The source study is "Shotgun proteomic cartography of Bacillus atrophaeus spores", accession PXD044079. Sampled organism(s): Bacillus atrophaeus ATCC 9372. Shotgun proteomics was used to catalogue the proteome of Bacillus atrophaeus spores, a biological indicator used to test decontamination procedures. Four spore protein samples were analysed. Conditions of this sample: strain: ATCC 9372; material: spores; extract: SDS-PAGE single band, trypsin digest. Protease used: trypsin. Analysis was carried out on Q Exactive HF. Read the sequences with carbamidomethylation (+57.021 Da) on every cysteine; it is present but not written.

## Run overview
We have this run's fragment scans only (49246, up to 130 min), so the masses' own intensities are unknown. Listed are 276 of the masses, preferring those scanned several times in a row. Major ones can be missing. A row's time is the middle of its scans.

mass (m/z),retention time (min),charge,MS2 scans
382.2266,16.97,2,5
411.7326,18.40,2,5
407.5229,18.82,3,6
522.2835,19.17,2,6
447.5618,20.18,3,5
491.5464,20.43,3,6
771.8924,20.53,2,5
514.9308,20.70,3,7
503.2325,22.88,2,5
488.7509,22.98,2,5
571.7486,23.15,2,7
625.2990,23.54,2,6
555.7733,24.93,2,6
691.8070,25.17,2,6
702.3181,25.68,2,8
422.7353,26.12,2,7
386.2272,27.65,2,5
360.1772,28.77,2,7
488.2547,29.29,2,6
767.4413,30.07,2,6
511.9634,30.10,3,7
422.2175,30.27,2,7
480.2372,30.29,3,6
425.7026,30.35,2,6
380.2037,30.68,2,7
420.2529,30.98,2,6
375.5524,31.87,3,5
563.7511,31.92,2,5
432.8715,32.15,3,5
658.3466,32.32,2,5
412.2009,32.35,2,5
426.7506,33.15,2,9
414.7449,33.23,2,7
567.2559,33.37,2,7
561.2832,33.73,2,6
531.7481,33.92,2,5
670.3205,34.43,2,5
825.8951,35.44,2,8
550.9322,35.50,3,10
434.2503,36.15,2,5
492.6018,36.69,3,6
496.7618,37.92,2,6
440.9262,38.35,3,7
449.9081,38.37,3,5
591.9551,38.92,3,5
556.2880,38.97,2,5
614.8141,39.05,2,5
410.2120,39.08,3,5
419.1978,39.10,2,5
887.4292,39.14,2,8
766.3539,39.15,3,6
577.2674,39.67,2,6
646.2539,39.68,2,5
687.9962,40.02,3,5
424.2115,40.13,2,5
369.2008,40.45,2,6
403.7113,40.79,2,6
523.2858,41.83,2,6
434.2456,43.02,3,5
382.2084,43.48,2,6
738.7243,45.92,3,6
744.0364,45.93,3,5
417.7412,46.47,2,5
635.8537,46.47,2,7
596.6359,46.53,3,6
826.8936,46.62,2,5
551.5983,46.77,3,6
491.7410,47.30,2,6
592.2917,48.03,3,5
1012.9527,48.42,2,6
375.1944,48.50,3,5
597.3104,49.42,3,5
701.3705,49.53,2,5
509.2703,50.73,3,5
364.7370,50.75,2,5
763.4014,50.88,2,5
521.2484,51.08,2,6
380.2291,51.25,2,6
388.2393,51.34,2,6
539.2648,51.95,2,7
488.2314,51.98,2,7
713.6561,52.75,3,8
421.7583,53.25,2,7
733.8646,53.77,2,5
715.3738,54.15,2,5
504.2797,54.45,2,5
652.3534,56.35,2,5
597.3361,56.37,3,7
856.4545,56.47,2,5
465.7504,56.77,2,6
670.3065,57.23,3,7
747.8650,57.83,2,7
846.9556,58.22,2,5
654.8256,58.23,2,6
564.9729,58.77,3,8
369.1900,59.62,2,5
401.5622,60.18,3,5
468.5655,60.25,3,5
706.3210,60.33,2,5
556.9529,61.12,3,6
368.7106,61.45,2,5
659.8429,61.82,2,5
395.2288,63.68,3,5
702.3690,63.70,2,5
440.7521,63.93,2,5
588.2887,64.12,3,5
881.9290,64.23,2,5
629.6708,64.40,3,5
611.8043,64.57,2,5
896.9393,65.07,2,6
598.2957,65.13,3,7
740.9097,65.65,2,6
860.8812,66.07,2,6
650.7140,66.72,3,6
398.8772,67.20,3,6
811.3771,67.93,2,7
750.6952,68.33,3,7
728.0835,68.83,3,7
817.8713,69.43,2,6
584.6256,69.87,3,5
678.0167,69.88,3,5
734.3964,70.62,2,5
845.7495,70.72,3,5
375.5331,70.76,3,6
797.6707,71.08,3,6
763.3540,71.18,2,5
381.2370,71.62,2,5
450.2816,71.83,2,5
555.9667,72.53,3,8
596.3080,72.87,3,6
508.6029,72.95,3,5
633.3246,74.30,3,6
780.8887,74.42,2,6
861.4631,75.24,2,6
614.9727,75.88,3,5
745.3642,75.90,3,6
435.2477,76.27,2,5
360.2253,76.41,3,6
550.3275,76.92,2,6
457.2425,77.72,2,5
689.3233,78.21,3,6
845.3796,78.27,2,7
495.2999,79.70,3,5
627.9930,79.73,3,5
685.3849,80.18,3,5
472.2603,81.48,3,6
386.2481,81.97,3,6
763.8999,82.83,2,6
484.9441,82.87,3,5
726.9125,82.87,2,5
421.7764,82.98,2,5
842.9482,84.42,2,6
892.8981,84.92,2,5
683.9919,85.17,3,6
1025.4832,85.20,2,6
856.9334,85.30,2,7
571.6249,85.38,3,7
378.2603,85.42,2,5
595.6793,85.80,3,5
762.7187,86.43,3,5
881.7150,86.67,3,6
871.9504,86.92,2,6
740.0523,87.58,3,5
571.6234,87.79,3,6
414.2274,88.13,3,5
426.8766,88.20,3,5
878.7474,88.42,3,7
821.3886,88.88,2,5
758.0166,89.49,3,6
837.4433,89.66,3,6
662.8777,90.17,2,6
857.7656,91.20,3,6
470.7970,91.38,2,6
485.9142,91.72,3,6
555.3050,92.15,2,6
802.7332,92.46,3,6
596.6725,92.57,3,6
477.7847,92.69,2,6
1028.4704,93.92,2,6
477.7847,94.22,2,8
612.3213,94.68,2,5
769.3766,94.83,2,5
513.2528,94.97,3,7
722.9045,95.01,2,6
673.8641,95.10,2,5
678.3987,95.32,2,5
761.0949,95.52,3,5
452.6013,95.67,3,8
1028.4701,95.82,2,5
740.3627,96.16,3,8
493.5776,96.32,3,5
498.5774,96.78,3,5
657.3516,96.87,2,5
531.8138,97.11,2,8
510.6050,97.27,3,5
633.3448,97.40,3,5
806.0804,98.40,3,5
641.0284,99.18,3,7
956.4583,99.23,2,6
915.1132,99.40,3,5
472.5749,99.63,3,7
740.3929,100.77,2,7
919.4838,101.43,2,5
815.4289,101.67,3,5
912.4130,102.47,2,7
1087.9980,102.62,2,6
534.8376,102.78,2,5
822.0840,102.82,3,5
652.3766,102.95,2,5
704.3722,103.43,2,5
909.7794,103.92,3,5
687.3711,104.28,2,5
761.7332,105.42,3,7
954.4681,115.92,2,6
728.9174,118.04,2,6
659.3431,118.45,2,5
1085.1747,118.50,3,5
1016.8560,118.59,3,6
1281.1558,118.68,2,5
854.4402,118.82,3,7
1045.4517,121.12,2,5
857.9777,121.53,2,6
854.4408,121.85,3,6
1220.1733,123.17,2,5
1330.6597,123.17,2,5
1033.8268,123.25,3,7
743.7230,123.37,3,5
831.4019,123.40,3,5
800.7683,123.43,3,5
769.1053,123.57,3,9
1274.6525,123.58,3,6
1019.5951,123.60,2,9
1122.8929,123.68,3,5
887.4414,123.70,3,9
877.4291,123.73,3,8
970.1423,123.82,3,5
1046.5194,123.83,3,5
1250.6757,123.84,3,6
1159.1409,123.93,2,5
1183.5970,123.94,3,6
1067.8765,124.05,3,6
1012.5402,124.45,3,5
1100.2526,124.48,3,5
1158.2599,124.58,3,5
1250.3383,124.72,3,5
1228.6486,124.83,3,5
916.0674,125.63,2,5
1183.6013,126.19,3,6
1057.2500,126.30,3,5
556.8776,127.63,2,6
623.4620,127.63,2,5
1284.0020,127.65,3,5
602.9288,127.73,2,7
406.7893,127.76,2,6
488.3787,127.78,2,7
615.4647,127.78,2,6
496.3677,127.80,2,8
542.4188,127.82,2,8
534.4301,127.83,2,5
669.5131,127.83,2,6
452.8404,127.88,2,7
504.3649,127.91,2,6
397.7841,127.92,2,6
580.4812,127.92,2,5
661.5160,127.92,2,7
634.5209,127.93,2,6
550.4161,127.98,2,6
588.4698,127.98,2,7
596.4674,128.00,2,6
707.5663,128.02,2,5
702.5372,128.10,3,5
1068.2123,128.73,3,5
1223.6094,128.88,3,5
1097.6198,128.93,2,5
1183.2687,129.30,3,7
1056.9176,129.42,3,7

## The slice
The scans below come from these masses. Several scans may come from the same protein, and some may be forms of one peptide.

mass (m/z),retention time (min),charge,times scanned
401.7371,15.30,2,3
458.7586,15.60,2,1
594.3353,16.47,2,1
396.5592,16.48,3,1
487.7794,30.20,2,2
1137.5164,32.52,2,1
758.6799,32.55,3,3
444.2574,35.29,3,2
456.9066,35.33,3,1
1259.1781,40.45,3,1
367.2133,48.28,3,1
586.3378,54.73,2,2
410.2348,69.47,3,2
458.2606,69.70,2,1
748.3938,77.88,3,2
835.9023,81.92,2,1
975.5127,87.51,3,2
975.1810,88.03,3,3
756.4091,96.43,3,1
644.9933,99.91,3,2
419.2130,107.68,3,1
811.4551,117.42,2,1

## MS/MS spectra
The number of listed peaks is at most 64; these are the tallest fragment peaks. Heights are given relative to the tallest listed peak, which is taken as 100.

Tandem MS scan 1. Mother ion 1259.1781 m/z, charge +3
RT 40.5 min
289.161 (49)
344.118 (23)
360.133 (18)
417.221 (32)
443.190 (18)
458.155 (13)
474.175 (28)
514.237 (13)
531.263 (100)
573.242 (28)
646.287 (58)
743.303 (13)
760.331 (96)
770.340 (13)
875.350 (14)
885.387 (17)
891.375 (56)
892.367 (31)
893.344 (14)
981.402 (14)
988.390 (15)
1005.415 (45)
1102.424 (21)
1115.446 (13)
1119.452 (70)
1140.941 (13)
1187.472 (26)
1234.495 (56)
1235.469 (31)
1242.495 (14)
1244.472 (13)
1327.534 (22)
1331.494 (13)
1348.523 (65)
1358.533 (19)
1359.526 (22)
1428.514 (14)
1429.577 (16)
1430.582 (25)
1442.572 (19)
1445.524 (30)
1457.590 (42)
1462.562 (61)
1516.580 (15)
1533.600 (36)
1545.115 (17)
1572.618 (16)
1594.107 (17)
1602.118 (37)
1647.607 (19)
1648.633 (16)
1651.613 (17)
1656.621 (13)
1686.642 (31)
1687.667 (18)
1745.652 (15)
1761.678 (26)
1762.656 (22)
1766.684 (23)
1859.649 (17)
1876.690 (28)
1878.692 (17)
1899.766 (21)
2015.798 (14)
Candidate: NMNNVDNDRNGNVNDNVDNNANNDNNMNDNQNR
P(correct): 99%
Labelled peaks: {"289.161": "y2", "344.118": "int. NDN", "360.133": "b3", "417.221": "y3", "443.190": "int. NNVD", "474.175": "b4", "514.237": "y4-NH3", "531.263": "y4", "573.242": "b5", "646.287": "y5", "743.303": "y6-NH3", "760.331": "y6", "891.375": "y7", "892.367": "b16-NH3++", "988.390": "y17++", "1005.415": "y8", "1102.424": "y9-NH3", "1119.452": "y9", "1187.472": "b10", "1234.495": "y10", "1331.494": "y11-NH3", "1348.523": "y11", "1358.533": "b12", "1359.526": "b12 iso1", "1445.524": "y12-NH3", "1457.590": "b13", "1462.562": "y12", "1516.580": "y13-NH3", "1533.600": "y13", "1602.118": "y28++", "1761.678": "y15", "1859.649": "y16-NH3", "1876.690": "y16", "1899.766": "b17"}

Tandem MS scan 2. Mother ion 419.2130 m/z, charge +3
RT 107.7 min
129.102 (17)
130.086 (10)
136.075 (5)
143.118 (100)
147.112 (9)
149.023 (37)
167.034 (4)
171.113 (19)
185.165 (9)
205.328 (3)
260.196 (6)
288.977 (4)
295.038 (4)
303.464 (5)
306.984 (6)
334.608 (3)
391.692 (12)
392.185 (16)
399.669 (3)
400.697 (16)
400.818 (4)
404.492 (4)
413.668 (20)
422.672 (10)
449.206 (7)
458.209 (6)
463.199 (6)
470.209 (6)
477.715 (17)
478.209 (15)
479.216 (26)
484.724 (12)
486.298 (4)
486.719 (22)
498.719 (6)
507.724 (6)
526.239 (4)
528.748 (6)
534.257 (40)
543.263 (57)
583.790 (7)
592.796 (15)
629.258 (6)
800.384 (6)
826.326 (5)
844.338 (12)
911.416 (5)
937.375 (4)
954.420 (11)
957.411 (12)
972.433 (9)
Candidate: AVLGDYLPELK + a calcium ion in place of two protons (+37.947 Da) (site open)
P(correct): 90%
Labelled peaks: {"129.102": "y1-H2O", "130.086": "y1-NH3", "136.075": "imm(Y)", "143.118": "a2", "147.112": "y1", "171.113": "b2", "260.196": "y2", "391.692": "y6-H2O++", "392.185": "y6-NH3++", "400.697": "y6++", "449.206": "y7-H2O++", "458.209": "y7++", "477.715": "y8-H2O++", "478.209": "y8-NH3++", "486.719": "y8++", "534.257": "y9-H2O++", "543.263": "y9++", "583.790": "y10-H2O++", "592.796": "y10++", "800.384": "y6", "954.420": "y8-H2O", "972.433": "y8"}

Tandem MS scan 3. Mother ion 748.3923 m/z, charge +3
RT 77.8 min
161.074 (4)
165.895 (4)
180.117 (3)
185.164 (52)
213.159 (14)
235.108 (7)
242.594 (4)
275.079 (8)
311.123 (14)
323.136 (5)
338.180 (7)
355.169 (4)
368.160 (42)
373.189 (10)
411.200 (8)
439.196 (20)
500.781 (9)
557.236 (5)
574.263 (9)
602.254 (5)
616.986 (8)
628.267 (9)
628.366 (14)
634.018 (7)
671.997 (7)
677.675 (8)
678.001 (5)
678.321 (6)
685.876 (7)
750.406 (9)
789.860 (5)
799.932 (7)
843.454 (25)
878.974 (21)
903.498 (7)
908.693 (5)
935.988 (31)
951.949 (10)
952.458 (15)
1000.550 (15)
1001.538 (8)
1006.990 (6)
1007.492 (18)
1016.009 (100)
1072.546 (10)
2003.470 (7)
Candidate: VICNASVEDRVPPFLRGEGK
P(correct): 99%
Labelled peaks: {"185.164": "a2", "213.159": "b2", "275.079": "int. CN", "373.189": "b3", "500.781": "y9++", "628.267": "b6-NH3", "628.366": "y11++", "677.675": "y18+++", "685.876": "y12++", "750.406": "y13++", "799.932": "y14++", "843.454": "y15++", "878.974": "y16++", "903.498": "y8", "935.988": "y17++", "1000.550": "y9", "1006.990": "y18-H2O++", "1007.492": "y18-NH3++", "1016.009": "y18++", "1072.546": "y19++"}

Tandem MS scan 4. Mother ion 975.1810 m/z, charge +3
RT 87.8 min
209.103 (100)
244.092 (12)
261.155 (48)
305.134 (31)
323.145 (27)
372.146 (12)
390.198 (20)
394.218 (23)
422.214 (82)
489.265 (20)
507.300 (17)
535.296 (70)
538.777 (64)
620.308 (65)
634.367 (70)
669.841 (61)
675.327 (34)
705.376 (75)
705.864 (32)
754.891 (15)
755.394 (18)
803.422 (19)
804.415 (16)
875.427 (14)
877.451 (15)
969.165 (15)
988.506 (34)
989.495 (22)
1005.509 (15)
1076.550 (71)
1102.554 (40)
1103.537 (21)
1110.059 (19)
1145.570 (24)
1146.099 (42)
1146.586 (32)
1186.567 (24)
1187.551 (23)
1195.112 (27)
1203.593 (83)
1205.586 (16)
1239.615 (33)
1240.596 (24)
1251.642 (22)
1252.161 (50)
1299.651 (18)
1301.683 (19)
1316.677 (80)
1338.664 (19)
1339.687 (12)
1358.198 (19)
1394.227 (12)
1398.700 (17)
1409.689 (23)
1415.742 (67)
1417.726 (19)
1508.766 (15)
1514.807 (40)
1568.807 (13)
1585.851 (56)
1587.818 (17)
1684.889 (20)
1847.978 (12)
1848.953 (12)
Candidate: HANVIVAGDQAYVAVVLTNGQKGEVENK
P(correct): 99%
Labelled peaks: {"209.103": "b2", "244.092": "int. DQ", "261.155": "y2", "305.134": "b3-H2O", "323.145": "b3", "390.198": "y3", "394.218": "a4", "422.214": "b4", "489.265": "y4", "507.300": "a5", "535.296": "b5", "538.777": "b11++", "620.308": "b12++", "634.367": "b6", "669.841": "b13++", "675.327": "y6", "754.891": "b15++", "755.394": "b15++ iso1", "803.422": "y7", "877.451": "b9", "969.165": "precursor-H2O+++", "988.506": "y9", "1005.509": "b10", "1076.550": "b11", "1102.554": "y10", "1110.059": "y21++", "1145.570": "y22++", "1186.567": "y11-NH3", "1195.112": "y23++", "1203.593": "y11", "1239.615": "b12", "1251.642": "y24++", "1299.651": "y12-NH3", "1316.677": "y12", "1338.664": "b13", "1358.198": "y26++", "1398.700": "y13-NH3", "1415.742": "y13", "1508.766": "b15", "1514.807": "y14", "1568.807": "y15-NH3", "1585.851": "y15", "1847.978": "y17"}

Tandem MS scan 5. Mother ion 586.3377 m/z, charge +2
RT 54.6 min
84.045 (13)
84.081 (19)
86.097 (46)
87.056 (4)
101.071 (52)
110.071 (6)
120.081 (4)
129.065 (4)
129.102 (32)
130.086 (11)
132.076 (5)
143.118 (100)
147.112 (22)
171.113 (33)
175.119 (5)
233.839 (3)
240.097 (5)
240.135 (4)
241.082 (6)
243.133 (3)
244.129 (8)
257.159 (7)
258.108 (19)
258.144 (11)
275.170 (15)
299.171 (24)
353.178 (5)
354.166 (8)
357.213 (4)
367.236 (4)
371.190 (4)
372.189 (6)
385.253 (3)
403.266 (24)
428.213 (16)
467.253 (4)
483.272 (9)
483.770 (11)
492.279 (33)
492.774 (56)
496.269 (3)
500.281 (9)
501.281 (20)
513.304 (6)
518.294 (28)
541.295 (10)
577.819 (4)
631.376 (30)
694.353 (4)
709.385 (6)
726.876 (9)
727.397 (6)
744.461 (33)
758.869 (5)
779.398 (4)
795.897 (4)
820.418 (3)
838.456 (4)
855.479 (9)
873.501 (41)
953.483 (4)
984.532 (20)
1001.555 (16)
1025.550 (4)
Candidate: GIQELIDKQK
P(correct): 99%
Labelled peaks: {"84.045": "imm(E-H2O)", "84.081": "imm(K-NH3)", "86.097": "imm(L/I)", "101.071": "imm(Q)", "129.102": "y1-H2O", "130.086": "y1-NH3", "143.118": "a2", "147.112": "y1", "171.113": "b2", "240.097": "int. QE-H2O", "243.133": "int. EL", "244.129": "int. DK", "257.159": "y2-H2O", "258.108": "int. QE", "258.144": "y2-NH3", "275.170": "y2", "299.171": "b3", "353.178": "int. IQE-H2O", "357.213": "int. IDK", "371.190": "int. IQE", "372.189": "int. DKQ", "385.253": "y3-H2O", "403.266": "y3", "428.213": "b4", "492.279": "y8-H2O++", "492.774": "y8-NH3++", "500.281": "y4-H2O", "501.281": "y8++", "513.304": "a5", "518.294": "y4", "541.295": "b5", "577.819": "precursor-NH3++", "631.376": "y5", "744.461": "y6", "855.479": "y7-H2O", "873.501": "y7", "984.532": "y8-NH3", "1001.555": "y8", "1025.550": "b9"}

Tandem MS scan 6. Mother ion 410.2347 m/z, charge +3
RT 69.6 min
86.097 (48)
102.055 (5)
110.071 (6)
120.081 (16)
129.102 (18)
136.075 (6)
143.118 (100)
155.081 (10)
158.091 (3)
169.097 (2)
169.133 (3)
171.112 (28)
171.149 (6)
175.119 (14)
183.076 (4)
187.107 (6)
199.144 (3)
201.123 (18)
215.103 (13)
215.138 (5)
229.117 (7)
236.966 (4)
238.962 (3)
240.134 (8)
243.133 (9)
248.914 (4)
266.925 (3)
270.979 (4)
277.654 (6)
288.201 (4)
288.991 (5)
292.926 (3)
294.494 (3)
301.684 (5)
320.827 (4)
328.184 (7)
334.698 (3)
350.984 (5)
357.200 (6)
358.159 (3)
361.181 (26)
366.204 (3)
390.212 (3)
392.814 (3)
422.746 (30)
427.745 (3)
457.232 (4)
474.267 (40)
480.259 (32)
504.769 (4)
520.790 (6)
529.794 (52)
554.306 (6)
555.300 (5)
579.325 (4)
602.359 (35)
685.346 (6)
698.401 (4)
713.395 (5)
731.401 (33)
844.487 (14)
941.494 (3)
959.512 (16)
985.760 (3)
Candidate: AVVDLEKLGER
P(correct): 99%
Labelled peaks: {"86.097": "imm(L/I)", "102.055": "imm(E)", "143.118": "a2", "158.091": "y1-NH3", "171.112": "b2", "171.149": "int. VV-CO", "175.119": "y1", "187.107": "int. VD-CO", "199.144": "int. VV", "201.123": "int. DL-CO", "215.103": "int. VD", "215.138": "int. LE-CO", "229.117": "int. DL", "243.133": "int. LE", "301.684": "y5++", "328.184": "int. VDL", "357.200": "y6-H2O++", "358.159": "int. DLE", "361.181": "y3", "366.204": "y6++", "422.746": "y7++", "474.267": "y4", "480.259": "y8++", "520.790": "y9-H2O++", "529.794": "y9++", "579.325": "y10++", "602.359": "y5", "713.395": "y6-H2O", "731.401": "y6", "844.487": "y7", "941.494": "y8-H2O", "959.512": "y8"}

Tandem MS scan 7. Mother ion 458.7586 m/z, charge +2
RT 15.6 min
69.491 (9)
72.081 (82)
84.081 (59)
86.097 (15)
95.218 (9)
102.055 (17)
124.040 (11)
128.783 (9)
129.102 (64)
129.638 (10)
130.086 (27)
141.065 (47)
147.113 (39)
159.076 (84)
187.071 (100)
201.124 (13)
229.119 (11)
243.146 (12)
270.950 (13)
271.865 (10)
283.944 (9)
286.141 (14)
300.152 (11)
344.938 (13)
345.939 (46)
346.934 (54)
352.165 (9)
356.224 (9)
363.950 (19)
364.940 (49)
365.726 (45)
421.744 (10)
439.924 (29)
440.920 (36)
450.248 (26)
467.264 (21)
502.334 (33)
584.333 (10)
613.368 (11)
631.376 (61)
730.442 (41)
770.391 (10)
Candidate: GEVENKLK
P(correct): 99%
Labelled peaks: {"72.081": "imm(V)", "84.081": "imm(K-NH3)", "86.097": "imm(L/I)", "102.055": "imm(E)", "129.102": "y1-H2O", "130.086": "y1-NH3", "147.113": "y1", "159.076": "a2", "187.071": "b2", "201.124": "int. EV-CO", "229.119": "int. EV", "243.146": "int. NK", "286.141": "b3", "365.726": "y6++", "450.248": "precursor-NH3++", "502.334": "y4", "613.368": "y5-H2O", "631.376": "y5", "730.442": "y6"}

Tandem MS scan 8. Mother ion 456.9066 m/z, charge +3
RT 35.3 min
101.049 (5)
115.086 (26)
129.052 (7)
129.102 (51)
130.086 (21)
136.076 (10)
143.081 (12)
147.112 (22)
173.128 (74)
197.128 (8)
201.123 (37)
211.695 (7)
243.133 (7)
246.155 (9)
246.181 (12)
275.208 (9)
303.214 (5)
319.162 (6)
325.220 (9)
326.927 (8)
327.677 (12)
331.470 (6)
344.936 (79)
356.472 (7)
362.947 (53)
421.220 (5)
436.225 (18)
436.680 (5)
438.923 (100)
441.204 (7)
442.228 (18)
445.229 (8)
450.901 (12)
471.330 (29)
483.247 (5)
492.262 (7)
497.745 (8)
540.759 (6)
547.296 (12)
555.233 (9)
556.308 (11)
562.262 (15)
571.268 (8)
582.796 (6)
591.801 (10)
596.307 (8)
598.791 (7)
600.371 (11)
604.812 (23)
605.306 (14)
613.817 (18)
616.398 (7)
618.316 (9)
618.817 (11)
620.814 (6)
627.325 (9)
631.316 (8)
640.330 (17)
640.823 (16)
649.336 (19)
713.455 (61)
Candidate: AADKITDLKEVK, carrying a calcium ion in place of two protons (+37.947 Da) at an undetermined site
P(correct): 90%
Labelled peaks: {"115.086": "a2", "129.102": "y1-H2O", "130.086": "y1-NH3", "143.081": "b2", "147.112": "y1", "246.181": "y2", "450.901": "precursor-H2O+++", "483.247": "y8-H2O++", "492.262": "y8++", "497.745": "b9++", "547.296": "y9-H2O++", "556.308": "y9++", "562.262": "b10++", "604.812": "y10-H2O++", "605.306": "y10-NH3++", "613.817": "y10++", "616.398": "y5", "640.330": "y11-H2O++", "640.823": "y11-NH3++", "649.336": "y11++"}

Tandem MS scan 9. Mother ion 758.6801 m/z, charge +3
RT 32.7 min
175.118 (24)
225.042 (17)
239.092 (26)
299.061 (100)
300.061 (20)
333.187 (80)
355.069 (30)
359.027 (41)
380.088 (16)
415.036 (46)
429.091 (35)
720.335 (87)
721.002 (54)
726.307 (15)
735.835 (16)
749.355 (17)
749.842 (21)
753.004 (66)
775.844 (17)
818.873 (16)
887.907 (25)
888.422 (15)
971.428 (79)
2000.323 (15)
Candidate: DNNRPENVNYRNPENDGTR
P(correct): 60%
Labelled peaks: {"175.118": "y1", "333.187": "y3", "720.335": "y18+++", "726.307": "b6", "753.004": "precursor-NH3+++", "887.907": "y15++", "971.428": "b16++"}

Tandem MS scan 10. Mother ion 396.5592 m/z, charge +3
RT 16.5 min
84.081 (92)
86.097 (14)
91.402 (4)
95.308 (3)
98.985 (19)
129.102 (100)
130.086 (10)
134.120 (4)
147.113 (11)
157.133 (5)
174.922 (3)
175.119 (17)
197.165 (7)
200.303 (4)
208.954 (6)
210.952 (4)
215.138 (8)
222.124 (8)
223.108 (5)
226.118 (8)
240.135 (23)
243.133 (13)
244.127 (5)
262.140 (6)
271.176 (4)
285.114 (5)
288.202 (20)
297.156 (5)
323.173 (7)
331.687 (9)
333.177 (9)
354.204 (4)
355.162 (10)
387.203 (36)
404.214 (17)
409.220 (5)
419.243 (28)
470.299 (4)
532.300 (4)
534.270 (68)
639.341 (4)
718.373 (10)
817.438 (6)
Candidate: KLEVADKAADK
P(correct): 99%
Labelled peaks: {"84.081": "imm(K-NH3)", "86.097": "imm(L/I)", "129.102": "y1-H2O", "130.086": "y1-NH3", "147.113": "y1", "244.127": "y2-H2O", "262.140": "y2", "271.176": "int. KAA", "333.177": "y3", "354.204": "b3-NH3", "404.214": "y4", "409.220": "y8++", "419.243": "b8-H2O++", "470.299": "b4", "639.341": "b6-NH3", "718.373": "y7", "817.438": "y8"}

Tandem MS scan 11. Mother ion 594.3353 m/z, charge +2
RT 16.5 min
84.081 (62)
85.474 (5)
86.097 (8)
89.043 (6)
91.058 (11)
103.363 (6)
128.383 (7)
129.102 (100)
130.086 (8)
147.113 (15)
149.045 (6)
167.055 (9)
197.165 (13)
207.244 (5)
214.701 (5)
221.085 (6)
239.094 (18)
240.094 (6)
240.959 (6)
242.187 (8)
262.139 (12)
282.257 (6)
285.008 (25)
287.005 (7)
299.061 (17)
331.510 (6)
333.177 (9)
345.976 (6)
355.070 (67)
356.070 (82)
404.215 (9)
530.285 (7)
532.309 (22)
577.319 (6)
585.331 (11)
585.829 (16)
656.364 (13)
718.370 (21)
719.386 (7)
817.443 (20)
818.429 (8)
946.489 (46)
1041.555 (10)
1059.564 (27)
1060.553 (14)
Same neutral mass as scan 10, in a different charge state and at about the same time. Shared peaks include scan 10's y1, y2, y3, y4, y7 and y8.
Candidate: KLEVADKAADK
P(correct): 99%
Labelled peaks: {"84.081": "imm(K-NH3)", "86.097": "imm(L/I)", "129.102": "y1-H2O", "130.086": "y1-NH3", "147.113": "y1", "242.187": "b2", "262.139": "y2", "333.177": "y3", "404.215": "y4", "530.285": "y10++", "532.309": "y5", "585.331": "precursor-H2O++", "585.829": "precursor-NH3++", "656.364": "b6", "718.370": "y7", "817.443": "y8", "946.489": "y9", "1041.555": "b10", "1059.564": "y10"}

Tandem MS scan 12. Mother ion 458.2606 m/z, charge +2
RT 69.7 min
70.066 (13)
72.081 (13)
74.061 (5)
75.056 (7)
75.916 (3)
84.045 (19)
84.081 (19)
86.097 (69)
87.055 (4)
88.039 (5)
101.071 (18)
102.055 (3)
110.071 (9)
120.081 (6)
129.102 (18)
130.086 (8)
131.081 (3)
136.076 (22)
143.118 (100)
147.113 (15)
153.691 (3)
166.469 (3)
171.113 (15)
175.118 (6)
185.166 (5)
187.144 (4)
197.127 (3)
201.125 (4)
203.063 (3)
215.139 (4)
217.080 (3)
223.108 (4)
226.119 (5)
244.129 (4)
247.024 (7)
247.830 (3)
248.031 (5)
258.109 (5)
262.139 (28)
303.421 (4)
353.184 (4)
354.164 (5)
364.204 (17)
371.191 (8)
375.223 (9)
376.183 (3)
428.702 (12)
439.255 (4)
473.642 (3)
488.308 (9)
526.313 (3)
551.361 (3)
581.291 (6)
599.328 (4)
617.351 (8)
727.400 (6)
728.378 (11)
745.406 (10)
Against scan 5, the neutral mass is about 256.15 Da lighter. The peaks in common include that scan's b2 and y1. Moved by the same mass: that scan's y4 to 262.139 (y2 here), y5 to 375.223 (y3 here), y6 to 488.308 (y4 here), y7 to 617.351 (y5 here), y8 to 745.406 (y6 here).
Candidate: GIQELIDK
P(correct): 99%
Labelled peaks: {"84.045": "imm(E-H2O)", "84.081": "imm(K-NH3)", "86.097": "imm(L/I)", "88.039": "imm(D)", "101.071": "imm(Q)", "102.055": "imm(E)", "129.102": "y1-H2O", "130.086": "y1-NH3", "143.118": "a2", "147.113": "y1", "171.113": "b2", "244.129": "y2-H2O", "258.109": "int. QE", "262.139": "y2", "353.184": "int. IQE-H2O", "364.204": "y6-H2O++", "371.191": "int. IQE", "375.223": "y3", "488.308": "y4", "617.351": "y5", "727.400": "y6-H2O", "728.378": "y6-NH3", "745.406": "y6"}

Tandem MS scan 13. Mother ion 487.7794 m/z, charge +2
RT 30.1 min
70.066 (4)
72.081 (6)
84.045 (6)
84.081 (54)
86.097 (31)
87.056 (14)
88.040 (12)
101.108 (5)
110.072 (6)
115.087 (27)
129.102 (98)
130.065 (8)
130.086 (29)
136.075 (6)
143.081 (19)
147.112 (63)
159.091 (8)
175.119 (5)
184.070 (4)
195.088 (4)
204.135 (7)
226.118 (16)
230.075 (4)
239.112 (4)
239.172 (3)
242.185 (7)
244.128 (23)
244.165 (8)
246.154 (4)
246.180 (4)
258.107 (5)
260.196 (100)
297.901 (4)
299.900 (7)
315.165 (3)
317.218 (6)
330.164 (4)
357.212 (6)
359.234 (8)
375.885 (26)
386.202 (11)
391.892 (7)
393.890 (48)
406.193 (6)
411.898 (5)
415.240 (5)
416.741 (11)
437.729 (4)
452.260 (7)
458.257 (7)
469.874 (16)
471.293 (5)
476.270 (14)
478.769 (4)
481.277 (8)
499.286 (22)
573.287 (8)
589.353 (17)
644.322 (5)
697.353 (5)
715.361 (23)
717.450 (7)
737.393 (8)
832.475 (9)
Relative to scan 8, this peptide measures about 394.15 Da lighter. The peaks in common include scan 8's b2 and y1. Shifted by that mass, divided by the ion's charge: scan 8's y10++ to 416.741 (y7++ here), y11++ to 452.260 (y8++ here).
Candidate: AADKITDLK
P(correct): 99%
Labelled peaks: {"84.081": "imm(K-NH3)", "86.097": "imm(L/I)", "88.040": "imm(D)", "101.108": "imm(K)", "115.087": "a2", "129.102": "y1-H2O", "130.086": "y1-NH3", "143.081": "b2", "147.112": "y1", "242.185": "y2-H2O", "244.128": "int. DK", "258.107": "b3", "260.196": "y2", "315.165": "int. ADK", "330.164": "int. ITD", "357.212": "y3-H2O", "386.202": "b4", "416.741": "y7++", "452.260": "y8++", "458.257": "y4-H2O", "471.293": "a5", "476.270": "y4", "478.769": "precursor-H2O++", "481.277": "b5-H2O", "499.286": "b5", "589.353": "y5", "697.353": "b7-H2O", "715.361": "b7", "717.450": "y6", "832.475": "y7"}

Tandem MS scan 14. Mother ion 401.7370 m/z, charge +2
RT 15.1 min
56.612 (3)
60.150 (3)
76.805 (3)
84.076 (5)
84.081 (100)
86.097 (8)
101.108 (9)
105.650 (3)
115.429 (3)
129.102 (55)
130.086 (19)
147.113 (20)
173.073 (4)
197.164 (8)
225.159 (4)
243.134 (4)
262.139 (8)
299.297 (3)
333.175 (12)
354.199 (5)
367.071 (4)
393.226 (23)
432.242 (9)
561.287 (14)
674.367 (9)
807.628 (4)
Relative to scan 10, the neutral mass is about 385.20 Da lighter. Recurring here: scan 10's y1, y2 and y3. Moved by the same mass: scan 10's y8 to 432.242 (y4 here).
Candidate: KLEVADK
P(correct): 99%
Labelled peaks: {"84.081": "imm(K-NH3)", "86.097": "imm(L/I)", "101.108": "a1", "129.102": "y1-H2O", "130.086": "y1-NH3", "147.113": "y1", "225.159": "b2-NH3", "243.134": "int. LE", "262.139": "y2", "333.175": "y3", "354.199": "b3-NH3", "393.226": "precursor-NH3++", "432.242": "y4", "561.287": "y5", "674.367": "y6"}

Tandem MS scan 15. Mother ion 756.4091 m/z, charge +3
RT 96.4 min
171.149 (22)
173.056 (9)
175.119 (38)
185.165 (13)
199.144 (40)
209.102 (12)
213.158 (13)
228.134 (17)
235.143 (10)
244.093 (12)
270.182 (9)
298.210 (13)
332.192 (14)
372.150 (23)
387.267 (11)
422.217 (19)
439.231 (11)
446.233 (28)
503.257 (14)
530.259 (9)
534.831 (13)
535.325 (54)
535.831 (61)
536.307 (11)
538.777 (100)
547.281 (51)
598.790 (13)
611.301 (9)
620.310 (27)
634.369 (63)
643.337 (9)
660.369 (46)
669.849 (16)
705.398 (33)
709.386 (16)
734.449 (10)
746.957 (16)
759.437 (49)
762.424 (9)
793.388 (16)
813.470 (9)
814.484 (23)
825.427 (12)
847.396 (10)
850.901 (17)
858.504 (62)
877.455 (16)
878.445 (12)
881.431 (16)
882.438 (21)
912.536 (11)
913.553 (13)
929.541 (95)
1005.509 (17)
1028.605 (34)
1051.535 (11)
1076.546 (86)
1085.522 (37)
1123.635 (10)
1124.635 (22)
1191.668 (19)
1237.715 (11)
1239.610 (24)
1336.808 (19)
Compared with scan 4, this peptide measures about 656.32 Da lighter. Shared peaks include that scan's b6, b9, b10, b11, b11++, b12, b12++ and b13++. Shifted by that mass: scan 4's y9 to 332.192 (y3 here), y10 to 446.233 (y4 here), y11 to 547.281 (y5 here), y12 to 660.369 (y6 here), y13 to 759.437 (y7 here).
Candidate: HANVIVAGDQAYVAVVLTNGQK
P(correct): 99%
Labelled peaks: {"171.149": "int. VV-CO", "173.056": "int. GD", "185.165": "int. VI-CO", "199.144": "int. VV", "209.102": "b2", "213.158": "int. VI", "228.134": "int. VAG", "244.093": "int. DQ", "270.182": "int. VAV", "332.192": "y3", "372.150": "int. AGDQ", "422.217": "b4", "439.231": "b9++", "446.233": "y4", "503.257": "b10++", "530.259": "y5-NH3", "538.777": "b11++", "547.281": "y5", "611.301": "b12-H2O++", "620.310": "b12++", "634.369": "b6", "643.337": "y6-NH3", "660.369": "y6", "669.849": "b13++", "705.398": "b7", "759.437": "y7", "762.424": "b8", "858.504": "y8", "877.455": "b9", "929.541": "y9", "1005.509": "b10", "1028.605": "y10", "1076.546": "b11", "1191.668": "y11", "1239.610": "b12"}

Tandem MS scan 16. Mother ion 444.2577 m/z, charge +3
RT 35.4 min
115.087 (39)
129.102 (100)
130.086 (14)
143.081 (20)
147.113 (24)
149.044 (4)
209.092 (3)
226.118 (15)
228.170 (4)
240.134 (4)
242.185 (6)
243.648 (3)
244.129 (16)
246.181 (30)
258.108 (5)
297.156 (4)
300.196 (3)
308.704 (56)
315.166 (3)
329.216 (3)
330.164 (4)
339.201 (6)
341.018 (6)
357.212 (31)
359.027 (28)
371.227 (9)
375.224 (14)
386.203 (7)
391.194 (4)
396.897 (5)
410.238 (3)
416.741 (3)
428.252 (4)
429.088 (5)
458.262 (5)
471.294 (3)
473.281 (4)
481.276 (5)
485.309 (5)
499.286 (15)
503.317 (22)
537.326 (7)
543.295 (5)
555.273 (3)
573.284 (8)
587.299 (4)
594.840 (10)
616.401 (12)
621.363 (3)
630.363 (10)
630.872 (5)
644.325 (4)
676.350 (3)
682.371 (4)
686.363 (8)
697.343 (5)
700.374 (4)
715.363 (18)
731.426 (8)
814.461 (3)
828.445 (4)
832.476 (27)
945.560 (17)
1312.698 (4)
Relative to scan 8, this peptide measures about 37.95 Da lighter. Shared peaks include that scan's b2, y1, y2 and y5. Shifted by that mass, divided by the ion's charge: that scan's b10++ to 543.295, y8++ to 473.281, y9++ to 537.326, y10++ to 594.840, y11++ to 630.363.
Candidate: AADKITDLKEVK
P(correct): 99%
Labelled peaks: {"115.087": "a2", "129.102": "y1-H2O", "130.086": "y1-NH3", "143.081": "b2", "147.113": "y1", "228.170": "y2-H2O", "242.185": "int. KI", "243.648": "y4-NH3++", "244.129": "int. DK", "246.181": "y2", "258.108": "b3", "308.704": "y5++", "315.166": "int. ADK", "330.164": "int. ITD", "357.212": "y3-H2O", "371.227": "int. LKE", "375.224": "y3", "386.203": "b4", "396.897": "y10+++", "416.741": "y7++", "428.252": "int. ADKI", "458.262": "int. DKIT", "471.294": "a5", "473.281": "y8++", "481.276": "b5-H2O", "485.309": "y4-H2O", "499.286": "b5", "503.317": "y4", "537.326": "y9++", "543.295": "b10++", "594.840": "y10++", "616.401": "y5", "621.363": "y11-H2O++", "630.363": "y11++", "697.343": "b7-H2O", "715.363": "b7", "731.426": "y6", "814.461": "y7-H2O", "828.445": "b8", "832.476": "y7", "945.560": "y8"}

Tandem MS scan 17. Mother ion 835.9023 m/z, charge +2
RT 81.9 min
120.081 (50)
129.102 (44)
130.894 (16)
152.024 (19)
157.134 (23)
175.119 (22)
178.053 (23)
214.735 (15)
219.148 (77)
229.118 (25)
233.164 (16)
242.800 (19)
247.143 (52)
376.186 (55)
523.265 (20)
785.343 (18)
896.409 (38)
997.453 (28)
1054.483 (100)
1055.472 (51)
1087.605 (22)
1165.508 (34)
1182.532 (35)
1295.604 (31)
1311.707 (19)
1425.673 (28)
Candidate: FVELQGTGEEATFSR
P(correct): 99%
Labelled peaks: {"120.081": "imm(F)", "175.119": "y1", "219.148": "a2", "229.118": "int. VE", "247.143": "b2", "376.186": "b3", "896.409": "y8", "997.453": "y9", "1054.483": "y10", "1165.508": "y11-NH3", "1182.532": "y11", "1295.604": "y12"}

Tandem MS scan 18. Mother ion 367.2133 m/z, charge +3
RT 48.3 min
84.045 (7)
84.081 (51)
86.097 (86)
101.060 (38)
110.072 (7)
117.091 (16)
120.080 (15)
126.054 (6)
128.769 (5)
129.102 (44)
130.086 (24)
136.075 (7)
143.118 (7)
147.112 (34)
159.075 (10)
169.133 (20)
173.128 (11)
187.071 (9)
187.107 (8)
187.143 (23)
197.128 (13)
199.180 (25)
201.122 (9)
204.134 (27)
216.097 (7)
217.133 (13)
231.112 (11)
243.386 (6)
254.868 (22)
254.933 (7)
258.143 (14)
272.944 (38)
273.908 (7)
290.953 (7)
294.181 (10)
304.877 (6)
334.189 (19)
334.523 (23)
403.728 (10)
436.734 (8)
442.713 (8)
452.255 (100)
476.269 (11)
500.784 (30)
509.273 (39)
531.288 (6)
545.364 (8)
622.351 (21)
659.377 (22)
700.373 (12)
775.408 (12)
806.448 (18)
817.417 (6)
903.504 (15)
Candidate: VPPFLRGEGK
P(correct): 99%
Labelled peaks: {"84.045": "imm(E-H2O)", "84.081": "imm(K-NH3)", "86.097": "imm(L/I)", "120.080": "imm(F)", "129.102": "y1-H2O", "130.086": "y1-NH3", "147.112": "y1", "159.075": "int. GE-CO", "169.133": "a2", "187.071": "int. GE", "187.107": "y2-NH3", "197.128": "b2", "204.134": "y2", "294.181": "b3", "334.189": "y9+++", "334.523": "y9+++ iso1", "403.728": "y7++", "452.255": "y8++", "500.784": "y9++", "659.377": "y6", "700.373": "int. PFLRGE", "806.448": "y7", "903.504": "y8"}

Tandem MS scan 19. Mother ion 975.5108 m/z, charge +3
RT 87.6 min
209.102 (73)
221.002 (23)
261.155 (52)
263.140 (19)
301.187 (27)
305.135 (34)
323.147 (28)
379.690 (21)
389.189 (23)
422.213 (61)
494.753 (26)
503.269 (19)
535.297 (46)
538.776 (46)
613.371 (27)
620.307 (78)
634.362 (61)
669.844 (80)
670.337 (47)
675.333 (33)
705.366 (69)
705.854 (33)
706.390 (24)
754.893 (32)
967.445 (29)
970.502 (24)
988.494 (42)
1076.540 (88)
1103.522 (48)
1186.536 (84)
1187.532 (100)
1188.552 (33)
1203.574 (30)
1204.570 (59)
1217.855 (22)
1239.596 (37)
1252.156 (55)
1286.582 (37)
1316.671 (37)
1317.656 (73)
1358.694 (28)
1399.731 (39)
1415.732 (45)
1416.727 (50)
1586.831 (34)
Compared with scan 4, this peptide measures about 0.99 Da heavier. The peaks in common include scan 4's b11++, b12, b12++, b13++, b15++, y2, y6 and y9. Shifted by that mass: that scan's y10 to 1103.522, y11 to 1204.570, y12 to 1317.656, y13 to 1416.727, y15 to 1586.831.
Candidate: HANVIVAGDQAYVAVVLTN(deam)GQKGEVENK
P(correct): 99%
Labelled peaks: {"209.102": "b2", "261.155": "y2", "263.140": "int. YV", "305.135": "b3-H2O", "323.147": "b3", "422.213": "b4", "494.753": "y9++", "535.297": "b5", "538.776": "b11++", "620.307": "b12++", "634.362": "b6", "669.844": "b13++", "675.333": "y6", "705.366": "b14++", "754.893": "b15++", "970.502": "y9-H2O", "988.494": "y9", "1076.540": "b11", "1103.522": "y10", "1187.532": "y11-NH3", "1204.570": "y11", "1239.596": "b12", "1252.156": "y24++", "1317.656": "y12", "1358.694": "y26++", "1416.727": "y13", "1586.831": "y15"}

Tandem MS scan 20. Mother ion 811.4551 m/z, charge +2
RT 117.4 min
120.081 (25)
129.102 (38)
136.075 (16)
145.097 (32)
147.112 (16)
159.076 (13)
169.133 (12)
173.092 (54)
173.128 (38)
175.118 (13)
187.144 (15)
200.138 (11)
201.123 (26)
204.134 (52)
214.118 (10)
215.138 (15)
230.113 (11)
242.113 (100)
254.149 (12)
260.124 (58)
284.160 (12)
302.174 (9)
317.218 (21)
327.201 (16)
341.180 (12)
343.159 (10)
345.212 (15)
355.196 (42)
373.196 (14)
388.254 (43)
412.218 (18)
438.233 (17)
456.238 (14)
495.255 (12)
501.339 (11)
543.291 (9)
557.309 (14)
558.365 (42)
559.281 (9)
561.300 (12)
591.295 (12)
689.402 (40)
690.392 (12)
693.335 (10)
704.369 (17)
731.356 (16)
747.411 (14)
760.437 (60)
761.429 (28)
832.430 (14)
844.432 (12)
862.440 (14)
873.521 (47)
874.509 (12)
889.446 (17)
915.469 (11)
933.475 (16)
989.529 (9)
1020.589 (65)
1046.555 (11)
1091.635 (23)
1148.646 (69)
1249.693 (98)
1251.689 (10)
Candidate: TASITGAFLAMGIAIGK
P(correct): 99%
Labelled peaks: {"120.081": "imm(F)", "129.102": "y1-H2O", "145.097": "a2", "147.112": "y1", "159.076": "int. AS", "173.092": "b2", "173.128": "int. SI-CO", "187.144": "int. IT-CO", "201.123": "int. SI", "204.134": "y2", "215.138": "int. IT", "230.113": "int. TGA", "242.113": "b3-H2O", "260.124": "b3", "317.218": "y3", "355.196": "b4-H2O", "388.254": "y4", "501.339": "y5", "558.365": "y6", "689.402": "y7", "760.437": "y8", "873.521": "y9", "1020.589": "y10", "1091.635": "y11", "1148.646": "y12", "1249.693": "y13"}

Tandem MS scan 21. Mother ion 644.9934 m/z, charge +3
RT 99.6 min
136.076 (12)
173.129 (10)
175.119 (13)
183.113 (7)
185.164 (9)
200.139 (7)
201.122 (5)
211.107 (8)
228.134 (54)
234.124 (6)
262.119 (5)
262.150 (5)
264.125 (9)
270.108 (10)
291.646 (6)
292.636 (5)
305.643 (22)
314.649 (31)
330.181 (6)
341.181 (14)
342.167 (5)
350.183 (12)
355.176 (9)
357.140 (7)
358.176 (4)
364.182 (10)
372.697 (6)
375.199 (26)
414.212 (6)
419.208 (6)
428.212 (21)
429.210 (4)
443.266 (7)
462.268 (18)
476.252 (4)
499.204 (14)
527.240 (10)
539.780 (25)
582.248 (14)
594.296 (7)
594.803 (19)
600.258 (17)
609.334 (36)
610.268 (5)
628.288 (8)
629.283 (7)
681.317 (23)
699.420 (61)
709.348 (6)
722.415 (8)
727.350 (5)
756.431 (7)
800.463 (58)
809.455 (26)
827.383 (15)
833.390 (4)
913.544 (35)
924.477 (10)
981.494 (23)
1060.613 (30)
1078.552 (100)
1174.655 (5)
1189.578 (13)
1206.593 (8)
Candidate: LQAEGIDGELYIAGDGVGR
P(correct): 60%
Labelled peaks: {"136.076": "imm(Y)", "175.119": "y1", "364.182": "y8-NH3++", "372.697": "y8++", "594.803": "y12-H2O++", "709.348": "b7-H2O", "727.350": "b7", "1206.593": "y12"}

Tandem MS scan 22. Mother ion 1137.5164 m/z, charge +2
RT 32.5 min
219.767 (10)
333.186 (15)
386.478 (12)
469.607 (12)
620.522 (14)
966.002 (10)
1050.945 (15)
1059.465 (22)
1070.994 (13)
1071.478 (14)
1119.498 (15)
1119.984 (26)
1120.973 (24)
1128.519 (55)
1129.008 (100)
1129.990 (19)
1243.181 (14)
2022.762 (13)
Candidate: DNNRPENVNYRNPENDGTR
P(correct): 60%
Labelled peaks: {"333.186": "y3", "1070.994": "y18-H2O++", "1071.478": "y18-NH3++", "1128.519": "precursor-H2O++", "1129.008": "precursor-NH3++"}

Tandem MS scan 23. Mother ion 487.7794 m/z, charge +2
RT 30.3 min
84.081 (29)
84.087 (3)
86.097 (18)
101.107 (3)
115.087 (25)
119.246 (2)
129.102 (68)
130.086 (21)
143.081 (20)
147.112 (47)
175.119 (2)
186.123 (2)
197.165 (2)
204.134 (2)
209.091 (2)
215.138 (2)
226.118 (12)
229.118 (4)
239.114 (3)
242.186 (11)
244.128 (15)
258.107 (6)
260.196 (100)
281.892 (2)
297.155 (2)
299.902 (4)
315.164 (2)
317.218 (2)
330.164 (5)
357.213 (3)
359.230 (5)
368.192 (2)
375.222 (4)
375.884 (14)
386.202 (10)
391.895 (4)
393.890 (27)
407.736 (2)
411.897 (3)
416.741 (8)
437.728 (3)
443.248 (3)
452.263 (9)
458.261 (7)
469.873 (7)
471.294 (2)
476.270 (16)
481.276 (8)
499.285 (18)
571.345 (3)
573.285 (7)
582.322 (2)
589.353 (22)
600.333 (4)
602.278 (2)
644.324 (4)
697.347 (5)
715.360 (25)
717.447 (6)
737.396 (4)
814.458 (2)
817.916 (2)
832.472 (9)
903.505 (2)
The same precursor as scan 13 and at about the same time. The peaks in common include scan 13's y1, y2, y4, y5, y6, y7, y7++ and y8++.
Candidate: AADKITDLK
P(correct): 99%
Labelled peaks: {"84.081": "imm(K-NH3)", "86.097": "imm(L/I)", "101.107": "imm(K)", "115.087": "a2", "129.102": "y1-H2O", "130.086": "y1-NH3", "143.081": "b2", "147.112": "y1", "215.138": "int. IT", "229.118": "int. DL", "242.186": "y2-H2O", "244.128": "int. DK", "258.107": "b3", "260.196": "y2", "315.164": "int. ADK", "330.164": "int. ITD", "357.213": "y3-H2O", "359.230": "y6++", "368.192": "b4-H2O", "375.222": "y3", "386.202": "b4", "407.736": "y7-H2O++", "416.741": "y7++", "443.248": "int. ITDL", "452.263": "y8++", "458.261": "y4-H2O", "471.294": "a5", "476.270": "y4", "481.276": "b5-H2O", "499.285": "b5", "571.345": "y5-H2O", "582.322": "b6-H2O", "589.353": "y5", "600.333": "b6", "697.347": "b7-H2O", "715.360": "b7", "717.447": "y6", "814.458": "y7-H2O", "832.472": "y7", "903.505": "y8"}

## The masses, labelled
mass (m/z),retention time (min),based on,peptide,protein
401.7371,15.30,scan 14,KLEVADK,Lipoprotein (A0ABN3Z653)
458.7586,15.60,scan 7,GEVENKLK,Lipoprotein (A0ABN3Z653)
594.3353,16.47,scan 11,KLEVADKAADK,Lipoprotein (A0ABN3Z653)
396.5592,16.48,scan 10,KLEVADKAADK,Lipoprotein (A0ABN3Z653)
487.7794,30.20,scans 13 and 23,AADKITDLK,Lipoprotein (A0ABN3Z653)
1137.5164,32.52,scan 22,DNNRPENVNYRNPENDGTR (uncertain),"Lipoprotein (A0ABN3Z653), if the peptide is right"
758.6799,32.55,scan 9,DNNRPENVNYRNPENDGTR (uncertain),"Lipoprotein (A0ABN3Z653), if the peptide is right"
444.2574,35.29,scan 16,AADKITDLKEVK,Lipoprotein (A0ABN3Z653)
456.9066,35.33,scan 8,"AADKITDLKEVK plus a calcium ion in place of two protons (+37.947 Da), site not determined",Lipoprotein (A0ABN3Z653)
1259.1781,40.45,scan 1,NMNNVDNDRNGNVNDNVDNNANNDNNMNDNQNR,Lipoprotein (A0ABN3Z653)
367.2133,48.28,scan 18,VPPFLRGEGK,rph
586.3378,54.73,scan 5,GIQELIDKQK,rph
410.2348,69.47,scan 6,AVVDLEKLGER,rph
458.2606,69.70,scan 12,GIQELIDK,rph
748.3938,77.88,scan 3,VICNASVEDRVPPFLRGEGK,rph
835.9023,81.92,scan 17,FVELQGTGEEATFSR,rph
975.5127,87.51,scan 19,HANVIVAGDQAYVAVVLTN(deam)GQKGEVENK,Lipoprotein (A0ABN3Z653)
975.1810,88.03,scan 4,HANVIVAGDQAYVAVVLTNGQKGEVENK,Lipoprotein (A0ABN3Z653)
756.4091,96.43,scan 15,HANVIVAGDQAYVAVVLTNGQK,Lipoprotein (A0ABN3Z653)
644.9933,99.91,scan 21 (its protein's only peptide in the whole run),LQAEGIDGELYIAGDGVGR (uncertain),"Surfactin synthetase (A0ABM5M427), if the peptide is right (rests on one peptide)"
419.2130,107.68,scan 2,"AVLGDYLPELK plus a calcium ion in place of two protons (+37.947 Da), site not determined",rph
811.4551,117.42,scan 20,TASITGAFLAMGIAIGK,rph

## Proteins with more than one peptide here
- Scans 1, 4, 7, 8, 10, 11, 13, 14, 15, 16, 19 and 23: 8 peptides of Lipoprotein (BATR1942_02175, A0ABN3Z653). These scans cover residues 52-133 of its 194 residues. Scans 9 and 22 may belong here too.
- Scans 2, 3, 5, 6, 12, 17, 18 and 20: 8 peptides of Ribonuclease PH (rph, A0ABM5LZJ4). These scans cover residues 37-56, 100-110, 127-143, 198-212 and 225-245 of its 245 residues.